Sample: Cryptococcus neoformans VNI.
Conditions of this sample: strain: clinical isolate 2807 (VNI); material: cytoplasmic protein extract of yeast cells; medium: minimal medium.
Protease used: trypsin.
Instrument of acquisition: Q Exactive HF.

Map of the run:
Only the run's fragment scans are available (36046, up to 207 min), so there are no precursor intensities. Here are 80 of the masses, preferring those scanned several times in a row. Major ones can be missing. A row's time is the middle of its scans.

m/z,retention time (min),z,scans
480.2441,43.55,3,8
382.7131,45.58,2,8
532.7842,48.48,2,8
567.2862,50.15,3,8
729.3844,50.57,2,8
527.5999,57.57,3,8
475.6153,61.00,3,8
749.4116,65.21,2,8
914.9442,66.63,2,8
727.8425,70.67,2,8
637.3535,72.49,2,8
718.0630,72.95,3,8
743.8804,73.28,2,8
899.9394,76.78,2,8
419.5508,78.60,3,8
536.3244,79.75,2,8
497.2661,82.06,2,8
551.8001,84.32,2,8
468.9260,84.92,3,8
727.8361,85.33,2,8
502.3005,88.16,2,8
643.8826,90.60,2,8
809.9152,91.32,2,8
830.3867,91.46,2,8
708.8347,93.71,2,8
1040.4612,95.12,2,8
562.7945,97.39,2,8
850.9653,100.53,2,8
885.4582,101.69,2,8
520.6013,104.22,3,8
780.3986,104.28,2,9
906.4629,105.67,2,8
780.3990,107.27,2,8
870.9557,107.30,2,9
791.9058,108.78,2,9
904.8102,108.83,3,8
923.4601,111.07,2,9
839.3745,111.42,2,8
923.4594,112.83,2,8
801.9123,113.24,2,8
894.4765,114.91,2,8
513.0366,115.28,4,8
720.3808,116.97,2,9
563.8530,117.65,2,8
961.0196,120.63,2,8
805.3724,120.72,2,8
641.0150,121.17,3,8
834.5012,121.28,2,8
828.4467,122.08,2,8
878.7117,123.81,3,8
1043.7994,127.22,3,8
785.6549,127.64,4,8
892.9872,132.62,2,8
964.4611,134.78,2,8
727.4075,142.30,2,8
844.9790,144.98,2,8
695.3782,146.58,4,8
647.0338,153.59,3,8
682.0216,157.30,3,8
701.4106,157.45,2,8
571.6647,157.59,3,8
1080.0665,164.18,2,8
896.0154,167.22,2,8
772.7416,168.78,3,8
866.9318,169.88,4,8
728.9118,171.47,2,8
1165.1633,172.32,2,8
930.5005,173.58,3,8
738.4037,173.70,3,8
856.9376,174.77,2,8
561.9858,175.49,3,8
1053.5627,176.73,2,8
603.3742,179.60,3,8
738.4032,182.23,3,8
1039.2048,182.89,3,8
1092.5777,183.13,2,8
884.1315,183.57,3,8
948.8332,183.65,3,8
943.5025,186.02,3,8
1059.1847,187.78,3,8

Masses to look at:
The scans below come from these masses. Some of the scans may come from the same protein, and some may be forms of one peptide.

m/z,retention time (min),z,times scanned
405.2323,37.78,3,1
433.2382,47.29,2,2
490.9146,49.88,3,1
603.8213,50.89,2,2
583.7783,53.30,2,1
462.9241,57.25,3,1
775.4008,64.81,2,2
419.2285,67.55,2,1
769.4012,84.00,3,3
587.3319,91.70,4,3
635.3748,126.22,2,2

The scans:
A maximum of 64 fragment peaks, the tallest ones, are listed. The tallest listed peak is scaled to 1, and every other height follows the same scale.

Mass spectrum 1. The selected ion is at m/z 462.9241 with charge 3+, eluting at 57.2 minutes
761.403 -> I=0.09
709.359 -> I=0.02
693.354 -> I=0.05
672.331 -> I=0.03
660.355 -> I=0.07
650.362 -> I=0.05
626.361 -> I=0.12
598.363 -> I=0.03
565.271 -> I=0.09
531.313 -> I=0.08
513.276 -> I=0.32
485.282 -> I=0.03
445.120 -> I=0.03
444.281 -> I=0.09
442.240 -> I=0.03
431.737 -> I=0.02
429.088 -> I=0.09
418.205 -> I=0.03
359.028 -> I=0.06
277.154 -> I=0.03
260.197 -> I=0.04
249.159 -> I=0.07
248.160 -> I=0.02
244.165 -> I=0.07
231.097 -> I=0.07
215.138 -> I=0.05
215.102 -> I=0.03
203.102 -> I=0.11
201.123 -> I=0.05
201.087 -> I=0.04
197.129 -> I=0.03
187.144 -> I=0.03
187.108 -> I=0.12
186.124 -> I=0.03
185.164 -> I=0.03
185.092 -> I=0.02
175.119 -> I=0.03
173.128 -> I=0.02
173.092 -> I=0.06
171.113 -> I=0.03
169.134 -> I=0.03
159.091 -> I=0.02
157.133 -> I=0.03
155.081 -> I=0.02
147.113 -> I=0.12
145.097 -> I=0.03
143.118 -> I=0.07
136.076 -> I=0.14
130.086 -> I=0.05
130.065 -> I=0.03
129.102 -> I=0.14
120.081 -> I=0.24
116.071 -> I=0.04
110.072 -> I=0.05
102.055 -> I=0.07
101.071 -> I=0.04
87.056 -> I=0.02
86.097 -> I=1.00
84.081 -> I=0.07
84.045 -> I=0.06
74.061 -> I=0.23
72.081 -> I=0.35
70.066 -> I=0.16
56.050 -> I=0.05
Candidate: unidentified

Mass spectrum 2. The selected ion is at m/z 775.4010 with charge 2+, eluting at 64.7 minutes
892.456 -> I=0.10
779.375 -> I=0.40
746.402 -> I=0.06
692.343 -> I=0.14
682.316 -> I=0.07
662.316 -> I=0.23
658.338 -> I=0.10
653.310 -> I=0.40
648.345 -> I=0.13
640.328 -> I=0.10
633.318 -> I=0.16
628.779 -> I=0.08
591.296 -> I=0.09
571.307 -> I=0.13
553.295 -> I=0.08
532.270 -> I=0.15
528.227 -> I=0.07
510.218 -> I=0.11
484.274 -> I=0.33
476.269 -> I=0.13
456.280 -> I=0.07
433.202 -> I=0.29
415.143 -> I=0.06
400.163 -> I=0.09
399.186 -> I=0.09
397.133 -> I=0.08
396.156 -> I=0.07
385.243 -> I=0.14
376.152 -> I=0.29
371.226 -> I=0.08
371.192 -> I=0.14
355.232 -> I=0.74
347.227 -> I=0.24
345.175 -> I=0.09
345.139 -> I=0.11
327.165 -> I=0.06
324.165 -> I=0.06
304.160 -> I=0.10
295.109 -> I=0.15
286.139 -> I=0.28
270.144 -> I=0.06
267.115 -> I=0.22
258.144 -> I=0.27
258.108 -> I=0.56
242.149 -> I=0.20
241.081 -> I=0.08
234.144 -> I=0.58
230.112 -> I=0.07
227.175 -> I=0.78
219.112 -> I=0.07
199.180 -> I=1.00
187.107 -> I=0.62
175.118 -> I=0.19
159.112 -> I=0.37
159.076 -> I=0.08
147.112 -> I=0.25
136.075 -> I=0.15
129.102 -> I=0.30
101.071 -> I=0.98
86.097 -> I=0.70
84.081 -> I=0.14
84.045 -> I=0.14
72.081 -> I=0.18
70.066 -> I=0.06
Candidate: LLQESSLSTDEISK
Match confidence: 0.99
Annotated peaks: [(84.045, "imm. E-H2O"), (84.081, "imm. K-NH3"), (86.097, "imm. L/I"), (101.071, "imm. Q"), (129.102, "y1-H2O"), (147.112, "y1"), (199.180, "a2"), (227.175, "b2"), (230.112, "int QE-CO"), (234.144, "y2"), (242.149, "int LQ"), (258.108, "int QE"), (345.139, "int QES"), (347.227, "y3"), (355.232, "b3"), (371.192, "int LQE"), (456.280, "a4"), (476.269, "y4"), (484.274, "b4"), (553.295, "b5-H2O"), (571.307, "b5"), (591.296, "y5"), (640.328, "b6-H2O"), (653.310, "y12-H2O²⁺"), (658.338, "b6"), (662.316, "y12²⁺"), (692.343, "y6"), (779.375, "y7"), (892.456, "y8")]
Further peaks fit a co-eluting peptide: SVASSDQELTVEER, charge 2, m/z 775.37; its peaks: y1 175.118, b2 187.107, b3 258.144, y2 304.160, b4 345.175, y3 433.202, y4 532.270, y5 633.318, y6 746.402

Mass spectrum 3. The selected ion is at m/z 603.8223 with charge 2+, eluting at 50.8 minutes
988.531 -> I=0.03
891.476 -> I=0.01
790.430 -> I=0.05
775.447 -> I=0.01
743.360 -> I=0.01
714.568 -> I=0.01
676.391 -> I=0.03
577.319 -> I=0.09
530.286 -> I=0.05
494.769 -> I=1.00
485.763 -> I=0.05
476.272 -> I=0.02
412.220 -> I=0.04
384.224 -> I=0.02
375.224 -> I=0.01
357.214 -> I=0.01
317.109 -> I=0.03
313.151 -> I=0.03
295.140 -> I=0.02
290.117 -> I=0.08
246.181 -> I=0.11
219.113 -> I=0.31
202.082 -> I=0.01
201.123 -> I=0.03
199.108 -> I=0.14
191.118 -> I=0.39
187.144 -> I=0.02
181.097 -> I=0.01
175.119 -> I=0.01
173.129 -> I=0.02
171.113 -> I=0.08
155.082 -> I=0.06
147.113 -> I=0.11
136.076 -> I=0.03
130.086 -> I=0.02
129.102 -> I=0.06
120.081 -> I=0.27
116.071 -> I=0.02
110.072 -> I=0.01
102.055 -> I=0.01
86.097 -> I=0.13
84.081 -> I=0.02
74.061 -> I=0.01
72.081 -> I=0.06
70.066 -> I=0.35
Candidate: FAPTNVTTEVK
Match confidence: 0.99
Annotated peaks: [(70.066, "imm. P"), (72.081, "imm. V"), (74.061, "imm. T"), (84.081, "imm. K-NH3"), (102.055, "imm. E"), (120.081, "imm. F"), (129.102, "y1-H2O"), (130.086, "y1-NH3"), (147.113, "y1"), (171.113, "int PT-CO"), (173.129, "int VT-CO"), (181.097, "int PT-H2O"), (191.118, "a2"), (199.108, "int PT"), (201.123, "int VT"), (219.113, "b2"), (246.181, "y2"), (295.140, "int PTN-H2O"), (313.151, "int PTN"), (357.214, "y3-H2O"), (375.224, "y3"), (412.220, "int PTNV"), (476.272, "y4"), (485.763, "y9-H2O²⁺"), (494.769, "y9²⁺"), (530.286, "y10²⁺"), (577.319, "y5"), (676.391, "y6"), (790.430, "y7"), (891.476, "y8"), (988.531, "y9")]

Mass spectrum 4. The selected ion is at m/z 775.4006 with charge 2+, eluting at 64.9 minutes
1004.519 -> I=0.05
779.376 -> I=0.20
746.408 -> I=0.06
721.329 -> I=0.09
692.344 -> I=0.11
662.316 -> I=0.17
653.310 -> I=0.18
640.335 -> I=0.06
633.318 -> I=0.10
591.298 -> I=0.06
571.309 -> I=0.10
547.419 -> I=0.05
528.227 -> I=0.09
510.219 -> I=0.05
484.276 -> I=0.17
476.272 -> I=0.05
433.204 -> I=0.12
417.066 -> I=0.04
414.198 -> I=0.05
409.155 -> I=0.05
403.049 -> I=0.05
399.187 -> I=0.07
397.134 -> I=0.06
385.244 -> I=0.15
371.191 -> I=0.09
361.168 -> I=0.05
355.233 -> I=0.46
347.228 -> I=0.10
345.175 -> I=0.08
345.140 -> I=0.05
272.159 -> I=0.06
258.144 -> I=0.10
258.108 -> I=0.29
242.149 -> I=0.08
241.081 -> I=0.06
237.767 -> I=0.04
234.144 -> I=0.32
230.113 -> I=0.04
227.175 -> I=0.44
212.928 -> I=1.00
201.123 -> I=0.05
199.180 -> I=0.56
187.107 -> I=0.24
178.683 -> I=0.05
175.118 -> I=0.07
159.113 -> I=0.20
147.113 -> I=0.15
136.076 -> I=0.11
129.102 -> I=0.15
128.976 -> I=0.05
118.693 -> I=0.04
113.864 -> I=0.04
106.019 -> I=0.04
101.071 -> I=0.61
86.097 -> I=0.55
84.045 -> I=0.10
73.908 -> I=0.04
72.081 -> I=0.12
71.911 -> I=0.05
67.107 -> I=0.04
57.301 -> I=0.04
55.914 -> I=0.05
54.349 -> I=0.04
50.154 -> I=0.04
The same precursor as scan 2 and at about the same time. Recurring here: that scan's y1, y2, y3, y4, y5, y6, y7 and y12²⁺.
Candidate: LLQESSLSTDEISK
Match confidence: 0.99
Annotated peaks: [(84.045, "imm. E-H2O"), (86.097, "imm. L/I"), (101.071, "imm. Q"), (129.102, "y1-H2O"), (147.113, "y1"), (199.180, "a2"), (201.123, "int SL"), (227.175, "b2"), (230.113, "int QE-CO"), (234.144, "y2"), (242.149, "int LQ"), (258.108, "int QE"), (345.140, "int QES"), (347.228, "y3"), (355.233, "b3"), (371.191, "int LQE"), (476.272, "y4"), (484.276, "b4"), (571.309, "b5"), (591.298, "y5"), (640.335, "b6-H2O"), (653.310, "y12-H2O²⁺"), (662.316, "y12²⁺"), (692.344, "y6"), (779.376, "y7")]
Further peaks fit a co-eluting peptide: SVASSDQELTVEER, charge 2, m/z 775.37; its peaks: y1 175.118, b2 187.107, b3 258.144, b4 345.175, y3 433.204, y5 633.318, y6 746.408

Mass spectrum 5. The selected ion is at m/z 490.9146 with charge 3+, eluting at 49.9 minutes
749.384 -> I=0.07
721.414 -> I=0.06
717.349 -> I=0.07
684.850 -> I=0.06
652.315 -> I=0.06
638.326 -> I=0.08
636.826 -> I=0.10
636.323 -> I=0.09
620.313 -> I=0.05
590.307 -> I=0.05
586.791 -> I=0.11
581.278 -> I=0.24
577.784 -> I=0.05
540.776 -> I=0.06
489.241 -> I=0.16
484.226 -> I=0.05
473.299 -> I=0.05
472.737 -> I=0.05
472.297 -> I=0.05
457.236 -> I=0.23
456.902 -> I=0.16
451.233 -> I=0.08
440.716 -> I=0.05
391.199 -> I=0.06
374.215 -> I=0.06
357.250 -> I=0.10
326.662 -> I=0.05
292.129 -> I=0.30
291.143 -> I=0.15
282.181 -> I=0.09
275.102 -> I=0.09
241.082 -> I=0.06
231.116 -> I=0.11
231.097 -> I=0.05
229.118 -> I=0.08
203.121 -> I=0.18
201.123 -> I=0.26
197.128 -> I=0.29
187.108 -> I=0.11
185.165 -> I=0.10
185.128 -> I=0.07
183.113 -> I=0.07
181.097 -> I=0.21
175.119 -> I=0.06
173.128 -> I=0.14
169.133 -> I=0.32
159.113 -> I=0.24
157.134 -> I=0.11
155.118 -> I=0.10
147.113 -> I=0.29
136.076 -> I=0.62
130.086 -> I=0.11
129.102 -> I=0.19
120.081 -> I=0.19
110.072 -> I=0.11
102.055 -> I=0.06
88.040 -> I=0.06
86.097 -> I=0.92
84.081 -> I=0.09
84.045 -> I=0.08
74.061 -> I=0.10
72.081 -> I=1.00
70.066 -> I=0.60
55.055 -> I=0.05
Candidate: YQVTVIDAPGHRD
Match confidence: 0.70
Annotated peaks: [(70.066, "imm. P"), (72.081, "imm. V"), (74.061, "imm. T"), (84.045, "imm. Q-NH3"), (86.097, "imm. L/I"), (88.040, "imm. D"), (110.072, "imm. H"), (136.076, "imm. Y"), (173.128, "int VT-CO"), (183.113, "int VT-H2O"), (201.123, "int VT"), (229.118, "int ID"), (275.102, "b2-NH3"), (291.143, "y5²⁺"), (292.129, "b2"), (326.662, "y6²⁺"), (391.199, "b3"), (440.716, "y8²⁺"), (484.226, "y4"), (540.776, "y10²⁺"), (581.278, "y5"), (590.307, "y11²⁺"), (652.315, "y6")]

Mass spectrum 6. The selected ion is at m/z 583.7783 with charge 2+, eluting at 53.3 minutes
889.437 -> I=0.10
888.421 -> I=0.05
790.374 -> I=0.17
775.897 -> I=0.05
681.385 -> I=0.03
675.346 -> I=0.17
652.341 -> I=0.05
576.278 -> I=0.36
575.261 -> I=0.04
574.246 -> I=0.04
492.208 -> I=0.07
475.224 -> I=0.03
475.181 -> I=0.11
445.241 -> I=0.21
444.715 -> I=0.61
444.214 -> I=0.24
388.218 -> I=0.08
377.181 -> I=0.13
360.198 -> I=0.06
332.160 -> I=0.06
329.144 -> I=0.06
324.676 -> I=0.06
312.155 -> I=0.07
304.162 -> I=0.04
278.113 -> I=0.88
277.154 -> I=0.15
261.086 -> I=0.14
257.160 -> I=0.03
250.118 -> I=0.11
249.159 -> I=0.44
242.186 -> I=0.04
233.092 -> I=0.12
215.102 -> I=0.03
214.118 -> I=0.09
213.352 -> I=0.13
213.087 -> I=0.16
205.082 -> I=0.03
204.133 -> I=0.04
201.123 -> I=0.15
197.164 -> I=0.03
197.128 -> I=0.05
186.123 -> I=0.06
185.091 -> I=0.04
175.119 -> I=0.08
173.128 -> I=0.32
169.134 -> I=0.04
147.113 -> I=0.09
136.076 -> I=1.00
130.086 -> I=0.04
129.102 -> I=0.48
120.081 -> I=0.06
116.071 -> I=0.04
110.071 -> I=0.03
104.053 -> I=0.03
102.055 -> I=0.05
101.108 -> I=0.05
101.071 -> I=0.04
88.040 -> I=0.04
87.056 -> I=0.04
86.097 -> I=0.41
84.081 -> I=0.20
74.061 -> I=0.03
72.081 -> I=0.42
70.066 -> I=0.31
Candidate: YNVDVMGPSGK
Match confidence: 0.99
Annotated peaks: [(70.066, "imm. P"), (72.081, "imm. V"), (84.081, "imm. K-NH3"), (87.056, "imm. N"), (88.040, "imm. D"), (101.108, "imm. K"), (104.053, "imm. M"), (129.102, "y1-H2O"), (130.086, "y1-NH3"), (136.076, "imm. Y"), (147.113, "y1"), (185.091, "int PS"), (186.123, "y2-H2O"), (204.133, "y2"), (214.118, "y5-H2O²⁺"), (215.102, "int VD"), (250.118, "a2"), (261.086, "b2-NH3"), (278.113, "b2"), (329.144, "int NVD"), (377.181, "b3"), (388.218, "y4"), (445.241, "y5"), (475.181, "b4-NH3"), (492.208, "b4"), (574.246, "b5-NH3"), (575.261, "p-NH3²⁺"), (576.278, "y6"), (675.346, "y7"), (790.374, "y8"), (889.437, "y9")]

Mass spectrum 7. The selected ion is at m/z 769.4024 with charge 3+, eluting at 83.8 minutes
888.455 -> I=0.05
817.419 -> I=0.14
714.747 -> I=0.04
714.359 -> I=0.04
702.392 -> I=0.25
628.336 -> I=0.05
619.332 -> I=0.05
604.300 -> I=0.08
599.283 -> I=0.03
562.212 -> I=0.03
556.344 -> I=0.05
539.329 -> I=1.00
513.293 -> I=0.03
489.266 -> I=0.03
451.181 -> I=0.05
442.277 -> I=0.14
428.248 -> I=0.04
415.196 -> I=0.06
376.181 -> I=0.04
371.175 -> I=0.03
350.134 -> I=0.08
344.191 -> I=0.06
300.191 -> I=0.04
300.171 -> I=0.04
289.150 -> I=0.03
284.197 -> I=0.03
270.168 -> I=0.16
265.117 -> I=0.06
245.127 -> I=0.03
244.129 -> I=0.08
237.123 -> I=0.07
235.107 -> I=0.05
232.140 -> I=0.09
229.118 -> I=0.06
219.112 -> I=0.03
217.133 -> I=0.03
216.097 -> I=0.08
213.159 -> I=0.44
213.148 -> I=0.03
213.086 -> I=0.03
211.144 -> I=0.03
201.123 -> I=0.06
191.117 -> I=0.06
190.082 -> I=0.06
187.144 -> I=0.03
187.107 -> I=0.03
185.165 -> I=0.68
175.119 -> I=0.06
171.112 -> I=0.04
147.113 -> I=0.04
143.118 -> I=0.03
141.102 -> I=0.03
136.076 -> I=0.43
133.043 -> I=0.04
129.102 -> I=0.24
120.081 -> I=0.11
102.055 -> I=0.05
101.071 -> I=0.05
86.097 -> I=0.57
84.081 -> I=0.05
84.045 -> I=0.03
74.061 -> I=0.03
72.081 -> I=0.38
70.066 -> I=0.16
Candidate: LVSQKPLC(cam)VETYADYPPLGR
Match confidence: 0.99
Annotated peaks: [(70.066, "imm. P"), (72.081, "imm. V"), (74.061, "imm. T"), (84.045, "imm. E-H2O"), (84.081, "imm. K-NH3"), (86.097, "imm. L/I"), (101.071, "imm. Q"), (102.055, "imm. E"), (133.043, "imm. C(cam)"), (136.076, "imm. Y"), (143.118, "int LG-CO"), (171.112, "int LG"), (175.119, "y1"), (185.165, "a2"), (187.107, "int VS"), (201.123, "int VE-CO"), (211.144, "int PL"), (213.159, "b2"), (216.097, "int SQ"), (229.118, "int VE"), (232.140, "y2"), (235.107, "int YA"), (237.123, "int TY-CO"), (265.117, "int TY"), (270.168, "y5²⁺"), (300.191, "b3"), (344.191, "int SQK"), (350.134, "int YAD"), (371.175, "int PLC(cam)"), (428.248, "b4"), (442.277, "y4"), (451.181, "int TYAD"), (513.293, "b9²⁺"), (539.329, "y5"), (556.344, "b5"), (599.283, "int PLC(cam)VE"), (619.332, "b11-H2O²⁺"), (628.336, "b11²⁺"), (702.392, "y6"), (817.419, "y7"), (888.455, "y8")]

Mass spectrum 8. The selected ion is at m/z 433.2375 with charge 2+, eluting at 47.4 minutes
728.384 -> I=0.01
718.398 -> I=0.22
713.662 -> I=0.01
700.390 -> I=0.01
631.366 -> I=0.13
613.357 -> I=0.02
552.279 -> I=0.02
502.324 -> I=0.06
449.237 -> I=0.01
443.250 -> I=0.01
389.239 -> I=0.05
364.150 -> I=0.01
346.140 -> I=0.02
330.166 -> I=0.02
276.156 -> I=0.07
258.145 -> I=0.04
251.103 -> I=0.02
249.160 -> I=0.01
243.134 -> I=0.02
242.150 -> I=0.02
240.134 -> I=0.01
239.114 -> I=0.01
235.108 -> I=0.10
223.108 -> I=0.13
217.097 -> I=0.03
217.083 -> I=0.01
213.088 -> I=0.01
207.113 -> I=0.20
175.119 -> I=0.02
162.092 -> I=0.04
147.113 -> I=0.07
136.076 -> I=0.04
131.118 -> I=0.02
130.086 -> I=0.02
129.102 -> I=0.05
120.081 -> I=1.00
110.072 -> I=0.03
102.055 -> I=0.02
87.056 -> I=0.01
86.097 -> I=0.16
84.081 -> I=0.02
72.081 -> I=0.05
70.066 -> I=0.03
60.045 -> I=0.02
Candidate: FSELIEK
Match confidence: 0.99
Annotated peaks: [(60.045, "imm. S"), (84.081, "imm. K-NH3"), (86.097, "imm. L/I"), (102.055, "imm. E"), (120.081, "imm. F"), (129.102, "y1-H2O"), (130.086, "y1-NH3"), (147.113, "y1"), (207.113, "a2"), (217.083, "int SE"), (217.097, "b2-H2O"), (235.108, "b2"), (243.134, "int EL"), (258.145, "y2-H2O"), (276.156, "y2"), (330.166, "int SEL"), (346.140, "b3-H2O"), (364.150, "b3"), (389.239, "y3"), (443.250, "int SELI"), (502.324, "y4"), (613.357, "y5-H2O"), (631.366, "y5"), (700.390, "y6-H2O"), (718.398, "y6")]

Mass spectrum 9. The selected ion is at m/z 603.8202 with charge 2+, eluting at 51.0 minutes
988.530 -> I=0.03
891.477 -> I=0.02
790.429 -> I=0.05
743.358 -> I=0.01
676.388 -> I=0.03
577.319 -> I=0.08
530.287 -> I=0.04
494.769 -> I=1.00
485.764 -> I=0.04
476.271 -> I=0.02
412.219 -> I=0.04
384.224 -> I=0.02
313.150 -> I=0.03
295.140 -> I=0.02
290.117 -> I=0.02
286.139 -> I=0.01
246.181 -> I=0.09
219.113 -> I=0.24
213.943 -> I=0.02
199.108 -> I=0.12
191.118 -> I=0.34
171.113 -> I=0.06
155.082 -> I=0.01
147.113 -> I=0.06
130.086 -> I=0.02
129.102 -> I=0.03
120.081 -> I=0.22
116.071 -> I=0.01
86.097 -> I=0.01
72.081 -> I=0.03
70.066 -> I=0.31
The same precursor as scan 3 and at about the same time. Shared peaks include that scan's y4, y5, y6, y7, y8, y9, y9²⁺ and y10²⁺.
Candidate: FAPTNVTTEVK
Match confidence: 0.99
Annotated peaks: [(70.066, "imm. P"), (72.081, "imm. V"), (120.081, "imm. F"), (129.102, "y1-H2O"), (130.086, "y1-NH3"), (147.113, "y1"), (171.113, "int PT-CO"), (191.118, "a2"), (199.108, "int PT"), (219.113, "b2"), (246.181, "y2"), (295.140, "int PTN-H2O"), (313.150, "int PTN"), (412.219, "int PTNV"), (476.271, "y4"), (485.764, "y9-H2O²⁺"), (494.769, "y9²⁺"), (530.287, "y10²⁺"), (577.319, "y5"), (676.388, "y6"), (790.429, "y7"), (891.477, "y8"), (988.530, "y9")]

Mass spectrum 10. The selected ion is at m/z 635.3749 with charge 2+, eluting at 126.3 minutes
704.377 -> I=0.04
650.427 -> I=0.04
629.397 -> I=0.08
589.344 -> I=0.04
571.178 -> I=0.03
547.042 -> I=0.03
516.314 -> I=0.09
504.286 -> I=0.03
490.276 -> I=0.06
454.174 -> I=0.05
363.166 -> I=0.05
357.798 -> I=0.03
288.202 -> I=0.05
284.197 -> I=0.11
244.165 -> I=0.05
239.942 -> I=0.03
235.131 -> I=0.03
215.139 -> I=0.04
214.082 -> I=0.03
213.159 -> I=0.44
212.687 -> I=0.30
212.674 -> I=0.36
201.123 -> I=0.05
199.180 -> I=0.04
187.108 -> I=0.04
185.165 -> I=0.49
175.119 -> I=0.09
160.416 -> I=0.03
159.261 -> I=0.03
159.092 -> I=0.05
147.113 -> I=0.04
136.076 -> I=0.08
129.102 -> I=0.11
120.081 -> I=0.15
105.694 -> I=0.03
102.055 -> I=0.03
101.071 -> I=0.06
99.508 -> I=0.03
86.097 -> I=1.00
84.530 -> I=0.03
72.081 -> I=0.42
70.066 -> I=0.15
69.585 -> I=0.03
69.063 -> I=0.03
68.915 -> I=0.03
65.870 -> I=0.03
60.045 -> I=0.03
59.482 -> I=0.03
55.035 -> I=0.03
Candidate: VLAEDLLEVLR
Match confidence: 0.98
Annotated peaks: [(72.081, "imm. V"), (86.097, "imm. L/I"), (102.055, "imm. E"), (175.119, "y1"), (185.165, "a2"), (213.159, "b2"), (284.197, "b3"), (288.202, "y2"), (516.314, "y4"), (629.397, "y5")]

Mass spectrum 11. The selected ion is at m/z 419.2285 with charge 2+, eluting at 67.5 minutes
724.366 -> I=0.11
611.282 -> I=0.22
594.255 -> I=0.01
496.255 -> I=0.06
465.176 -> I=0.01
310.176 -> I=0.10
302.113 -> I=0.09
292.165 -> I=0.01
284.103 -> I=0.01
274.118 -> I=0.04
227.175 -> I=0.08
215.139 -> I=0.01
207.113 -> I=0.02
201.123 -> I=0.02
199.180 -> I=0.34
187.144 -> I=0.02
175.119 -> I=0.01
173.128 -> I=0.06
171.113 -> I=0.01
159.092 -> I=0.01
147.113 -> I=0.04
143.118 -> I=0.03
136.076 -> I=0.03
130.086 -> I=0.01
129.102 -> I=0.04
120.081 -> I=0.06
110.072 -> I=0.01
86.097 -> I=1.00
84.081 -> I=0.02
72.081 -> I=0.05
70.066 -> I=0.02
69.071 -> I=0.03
Candidate: no peptide assigned

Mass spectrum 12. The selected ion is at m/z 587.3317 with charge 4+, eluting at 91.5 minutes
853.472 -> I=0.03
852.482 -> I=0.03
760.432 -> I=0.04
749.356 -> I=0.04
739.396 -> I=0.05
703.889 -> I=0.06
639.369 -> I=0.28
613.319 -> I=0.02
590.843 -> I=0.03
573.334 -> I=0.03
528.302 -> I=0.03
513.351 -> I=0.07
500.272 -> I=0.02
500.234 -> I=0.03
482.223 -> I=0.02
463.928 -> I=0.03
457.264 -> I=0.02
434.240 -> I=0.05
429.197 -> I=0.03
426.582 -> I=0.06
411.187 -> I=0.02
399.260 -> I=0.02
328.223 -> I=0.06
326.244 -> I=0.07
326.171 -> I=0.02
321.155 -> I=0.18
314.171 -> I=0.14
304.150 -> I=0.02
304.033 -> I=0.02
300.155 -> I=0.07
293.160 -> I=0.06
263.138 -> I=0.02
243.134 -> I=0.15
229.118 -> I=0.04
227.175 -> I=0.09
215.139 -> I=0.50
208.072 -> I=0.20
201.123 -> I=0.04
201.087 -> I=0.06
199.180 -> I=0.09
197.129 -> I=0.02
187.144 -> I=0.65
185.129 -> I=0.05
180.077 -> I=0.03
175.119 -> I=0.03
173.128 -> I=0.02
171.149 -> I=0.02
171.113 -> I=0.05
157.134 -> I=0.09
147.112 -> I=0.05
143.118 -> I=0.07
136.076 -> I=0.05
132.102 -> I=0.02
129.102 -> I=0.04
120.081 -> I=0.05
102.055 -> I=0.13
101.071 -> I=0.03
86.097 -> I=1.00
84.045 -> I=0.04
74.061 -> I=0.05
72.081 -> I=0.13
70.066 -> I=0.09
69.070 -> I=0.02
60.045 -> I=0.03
Candidate: TLLEAIDAIEPPTRPTDKPLR
Match confidence: 0.99
Annotated peaks: [(70.066, "imm. P"), (74.061, "a1"), (84.045, "imm. E-H2O"), (86.097, "imm. L/I"), (102.055, "imm. E"), (157.134, "int AI-CO"), (175.119, "y1"), (185.129, "int AI"), (187.144, "a2"), (197.129, "b2-H2O"), (199.180, "int LL-CO"), (201.087, "int EA"), (201.123, "int ID-CO"), (215.139, "b2"), (227.175, "int LL"), (229.118, "int ID"), (243.134, "int LE"), (300.155, "int AID"), (314.171, "int LEA"), (328.223, "b3"), (426.582, "y11³⁺"), (429.197, "int EAID"), (457.264, "b4"), (513.351, "y4"), (528.302, "b5"), (590.843, "y10²⁺"), (639.369, "y11²⁺"), (703.889, "y12²⁺"), (760.432, "y13²⁺"), (853.472, "y15²⁺")]

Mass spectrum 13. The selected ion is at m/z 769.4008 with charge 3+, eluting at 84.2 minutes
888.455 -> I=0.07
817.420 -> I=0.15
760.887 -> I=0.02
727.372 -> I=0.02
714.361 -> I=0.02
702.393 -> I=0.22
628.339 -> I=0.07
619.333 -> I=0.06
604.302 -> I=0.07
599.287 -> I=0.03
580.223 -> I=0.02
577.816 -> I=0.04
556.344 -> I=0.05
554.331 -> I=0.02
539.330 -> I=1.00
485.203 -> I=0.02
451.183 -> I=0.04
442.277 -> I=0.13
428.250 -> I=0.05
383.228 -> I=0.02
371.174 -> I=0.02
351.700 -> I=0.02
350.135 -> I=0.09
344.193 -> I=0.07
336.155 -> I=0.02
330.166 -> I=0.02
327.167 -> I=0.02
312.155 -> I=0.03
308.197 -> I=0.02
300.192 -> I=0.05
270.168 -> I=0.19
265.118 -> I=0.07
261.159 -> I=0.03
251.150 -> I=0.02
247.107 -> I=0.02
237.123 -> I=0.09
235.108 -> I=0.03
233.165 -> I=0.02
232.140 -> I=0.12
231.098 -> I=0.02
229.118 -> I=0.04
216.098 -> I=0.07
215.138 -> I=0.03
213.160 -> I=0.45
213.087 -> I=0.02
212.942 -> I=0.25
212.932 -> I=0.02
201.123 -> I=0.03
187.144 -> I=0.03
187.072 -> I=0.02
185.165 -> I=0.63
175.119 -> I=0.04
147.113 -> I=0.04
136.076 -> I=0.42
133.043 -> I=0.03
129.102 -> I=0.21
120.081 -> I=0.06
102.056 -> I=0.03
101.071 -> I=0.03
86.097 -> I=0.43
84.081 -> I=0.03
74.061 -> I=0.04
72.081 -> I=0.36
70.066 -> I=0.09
Same precursor as scan 7 and at about the same time. Recurring here: scan 7's y1, y2, y4, y5, y5²⁺, y6, y7 and y8.
Candidate: LVSQKPLC(cam)VETYADYPPLGR
Match confidence: 0.99
Annotated peaks: [(70.066, "imm. P"), (72.081, "imm. V"), (74.061, "imm. T"), (84.081, "imm. K-NH3"), (86.097, "imm. L/I"), (101.071, "imm. Q"), (102.056, "imm. E"), (133.043, "imm. C(cam)"), (136.076, "imm. Y"), (175.119, "y1"), (185.165, "a2"), (187.072, "int AD"), (201.123, "int VE-CO"), (213.087, "int ET-H2O"), (213.160, "b2"), (216.098, "int SQ"), (229.118, "int VE"), (231.098, "int ET"), (232.140, "y2"), (235.108, "int YA"), (237.123, "int TY-CO"), (247.107, "int TY-H2O"), (265.118, "int TY"), (270.168, "y5²⁺"), (300.192, "b3"), (308.197, "int PPL"), (312.155, "int VET-H2O"), (330.166, "int VET"), (336.155, "int TYA"), (344.193, "int SQK"), (350.135, "int YAD"), (351.700, "y6²⁺"), (371.174, "int PLC(cam)"), (428.250, "b4"), (442.277, "y4"), (451.183, "int TYAD"), (539.330, "y5"), (556.344, "b5"), (577.816, "b10²⁺"), (599.287, "int PLC(cam)VE"), (619.333, "b11-H2O²⁺"), (628.339, "b11²⁺"), (702.393, "y6"), (817.420, "y7"), (888.455, "y8")]

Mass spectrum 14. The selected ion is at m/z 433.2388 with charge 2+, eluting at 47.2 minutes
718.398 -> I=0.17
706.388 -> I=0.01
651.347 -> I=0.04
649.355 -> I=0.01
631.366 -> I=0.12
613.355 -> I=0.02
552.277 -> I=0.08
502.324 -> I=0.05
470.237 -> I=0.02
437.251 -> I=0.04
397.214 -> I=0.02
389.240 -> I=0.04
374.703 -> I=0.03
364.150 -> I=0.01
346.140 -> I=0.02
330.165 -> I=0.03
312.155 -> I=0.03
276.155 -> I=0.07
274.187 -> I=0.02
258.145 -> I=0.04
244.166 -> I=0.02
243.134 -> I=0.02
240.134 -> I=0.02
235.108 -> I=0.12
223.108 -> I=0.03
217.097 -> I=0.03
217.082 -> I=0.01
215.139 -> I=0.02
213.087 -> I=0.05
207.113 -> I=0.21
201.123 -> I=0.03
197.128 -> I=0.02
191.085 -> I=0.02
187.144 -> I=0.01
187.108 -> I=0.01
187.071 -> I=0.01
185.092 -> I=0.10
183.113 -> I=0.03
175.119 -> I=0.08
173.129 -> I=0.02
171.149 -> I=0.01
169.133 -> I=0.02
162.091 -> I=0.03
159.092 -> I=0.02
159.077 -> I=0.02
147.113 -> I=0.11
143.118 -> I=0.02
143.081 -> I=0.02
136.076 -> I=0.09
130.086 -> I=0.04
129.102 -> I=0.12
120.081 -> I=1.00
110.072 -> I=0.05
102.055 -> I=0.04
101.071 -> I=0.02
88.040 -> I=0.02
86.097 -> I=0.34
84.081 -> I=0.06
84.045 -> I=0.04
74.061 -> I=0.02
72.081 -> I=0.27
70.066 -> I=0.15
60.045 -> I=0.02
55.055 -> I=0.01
Same precursor as scan 8 and at about the same time. Recurring here: scan 8's b2, b3, y1, y2, y3, y4, y5 and y6.
Candidate: FSELIEK
Match confidence: 0.99
Annotated peaks: [(60.045, "imm. S"), (84.045, "imm. E-H2O"), (84.081, "imm. K-NH3"), (86.097, "imm. L/I"), (102.055, "imm. E"), (120.081, "imm. F"), (129.102, "y1-H2O"), (130.086, "y1-NH3"), (147.113, "y1"), (207.113, "a2"), (215.139, "int EL-CO"), (217.082, "int SE"), (217.097, "b2-H2O"), (235.108, "b2"), (243.134, "int EL"), (258.145, "y2-H2O"), (276.155, "y2"), (312.155, "int SEL-H2O"), (330.165, "int SEL"), (346.140, "b3-H2O"), (364.150, "b3"), (389.240, "y3"), (502.324, "y4"), (613.355, "y5-H2O"), (631.366, "y5"), (718.398, "y6")]

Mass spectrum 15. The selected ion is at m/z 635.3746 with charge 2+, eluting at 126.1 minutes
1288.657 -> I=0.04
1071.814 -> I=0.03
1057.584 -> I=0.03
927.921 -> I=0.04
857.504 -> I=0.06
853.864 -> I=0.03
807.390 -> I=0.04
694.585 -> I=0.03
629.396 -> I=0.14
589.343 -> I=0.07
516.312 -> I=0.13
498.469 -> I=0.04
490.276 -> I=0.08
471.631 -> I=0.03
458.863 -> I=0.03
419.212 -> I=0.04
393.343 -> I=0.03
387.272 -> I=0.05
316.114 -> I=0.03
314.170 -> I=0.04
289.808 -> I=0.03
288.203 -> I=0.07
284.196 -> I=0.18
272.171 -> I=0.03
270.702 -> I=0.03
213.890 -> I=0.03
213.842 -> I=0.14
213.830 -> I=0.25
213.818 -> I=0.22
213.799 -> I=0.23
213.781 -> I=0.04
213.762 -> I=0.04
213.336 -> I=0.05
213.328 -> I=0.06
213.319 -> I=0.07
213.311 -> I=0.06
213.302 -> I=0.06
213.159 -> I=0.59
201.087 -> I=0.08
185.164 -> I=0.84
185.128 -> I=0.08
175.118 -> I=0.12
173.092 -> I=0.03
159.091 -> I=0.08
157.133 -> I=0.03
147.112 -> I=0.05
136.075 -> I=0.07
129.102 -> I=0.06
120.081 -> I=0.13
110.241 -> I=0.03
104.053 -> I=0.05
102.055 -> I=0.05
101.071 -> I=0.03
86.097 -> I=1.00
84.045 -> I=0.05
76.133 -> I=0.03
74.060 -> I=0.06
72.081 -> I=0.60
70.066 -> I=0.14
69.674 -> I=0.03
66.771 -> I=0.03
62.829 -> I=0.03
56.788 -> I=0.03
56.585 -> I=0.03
The same precursor as scan 10 and at about the same time. Recurring here: that scan's b2, b3, y1, y2, y4 and y5.
Candidate: VLAEDLLEVLR
Match confidence: 0.99
Annotated peaks: [(72.081, "imm. V"), (84.045, "imm. E-H2O"), (86.097, "imm. L/I"), (102.055, "imm. E"), (157.133, "int LA-CO"), (173.092, "int AE-CO"), (175.118, "y1"), (185.128, "int LA"), (185.164, "a2"), (201.087, "int AE"), (213.159, "b2"), (284.196, "b3"), (288.203, "y2"), (314.170, "int LAE"), (316.114, "int AED"), (387.272, "y3"), (516.312, "y4"), (629.396, "y5"), (857.504, "y7"), (1057.584, "y9")]

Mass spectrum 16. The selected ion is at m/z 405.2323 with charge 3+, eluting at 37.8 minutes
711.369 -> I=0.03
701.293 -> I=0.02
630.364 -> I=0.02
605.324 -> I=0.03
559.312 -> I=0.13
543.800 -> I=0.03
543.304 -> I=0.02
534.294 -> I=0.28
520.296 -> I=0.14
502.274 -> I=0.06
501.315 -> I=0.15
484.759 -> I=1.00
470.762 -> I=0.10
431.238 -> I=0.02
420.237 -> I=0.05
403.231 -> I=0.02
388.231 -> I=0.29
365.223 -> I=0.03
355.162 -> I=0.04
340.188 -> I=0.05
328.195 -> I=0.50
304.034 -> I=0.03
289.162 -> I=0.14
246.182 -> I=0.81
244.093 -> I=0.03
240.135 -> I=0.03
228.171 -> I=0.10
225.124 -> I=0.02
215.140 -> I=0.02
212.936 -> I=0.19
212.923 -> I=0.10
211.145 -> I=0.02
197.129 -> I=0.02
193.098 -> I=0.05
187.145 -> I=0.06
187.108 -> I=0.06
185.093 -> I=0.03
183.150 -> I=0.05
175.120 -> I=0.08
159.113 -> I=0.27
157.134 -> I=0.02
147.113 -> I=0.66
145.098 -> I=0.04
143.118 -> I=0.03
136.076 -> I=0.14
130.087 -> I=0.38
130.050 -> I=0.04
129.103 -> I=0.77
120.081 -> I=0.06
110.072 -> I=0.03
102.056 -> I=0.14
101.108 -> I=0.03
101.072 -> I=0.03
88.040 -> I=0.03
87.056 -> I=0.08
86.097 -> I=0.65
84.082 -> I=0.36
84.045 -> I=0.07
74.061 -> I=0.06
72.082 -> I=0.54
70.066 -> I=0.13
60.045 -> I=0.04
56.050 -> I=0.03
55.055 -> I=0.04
Candidate: unassigned

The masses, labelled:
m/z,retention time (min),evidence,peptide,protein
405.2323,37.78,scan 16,unknown,-
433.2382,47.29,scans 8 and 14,FSELIEK,Elongation factor 1-alpha (J9W2J0)
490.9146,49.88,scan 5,YQVTVIDAPGHRD (uncertain),"Elongation factor 1-alpha (J9W2J0), if the peptide is right"
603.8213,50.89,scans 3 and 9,FAPTNVTTEVK,Elongation factor 1-alpha (J9W2J0)
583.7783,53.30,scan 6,YNVDVMGPSGK,Pyruvate dehydrogenase X component (J9VQH7)
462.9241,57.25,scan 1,unknown,-
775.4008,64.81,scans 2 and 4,LLQESSLSTDEISK,Pyruvate dehydrogenase X component (J9VQH7)
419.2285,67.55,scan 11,unknown,-
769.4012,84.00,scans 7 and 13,LVSQKPLC(cam)VETYADYPPLGR,Elongation factor 1-alpha (J9W2J0)
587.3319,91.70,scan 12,TLLEAIDAIEPPTRPTDKPLR,Elongation factor 1-alpha (J9W2J0)
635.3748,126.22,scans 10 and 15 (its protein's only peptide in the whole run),VLAEDLLEVLR,KH domain-containing protein (J9VST6) (rests on one peptide)

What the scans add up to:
- Scans 2, 4 and 6: 2 peptides of Pyruvate dehydrogenase X component (CNAG_03509, J9VQH7). These scans cover residues 177-190 and 222-232 of its 333 residues.
- Scans 3, 7, 8, 9, 12, 13 and 14: 4 peptides of Elongation factor 1-alpha (CNAG_06125, J9W2J0). These scans cover residues 225-245, 278-288, 370-376 and 402-421 of its 460 residues. Scan 5 may belong here too.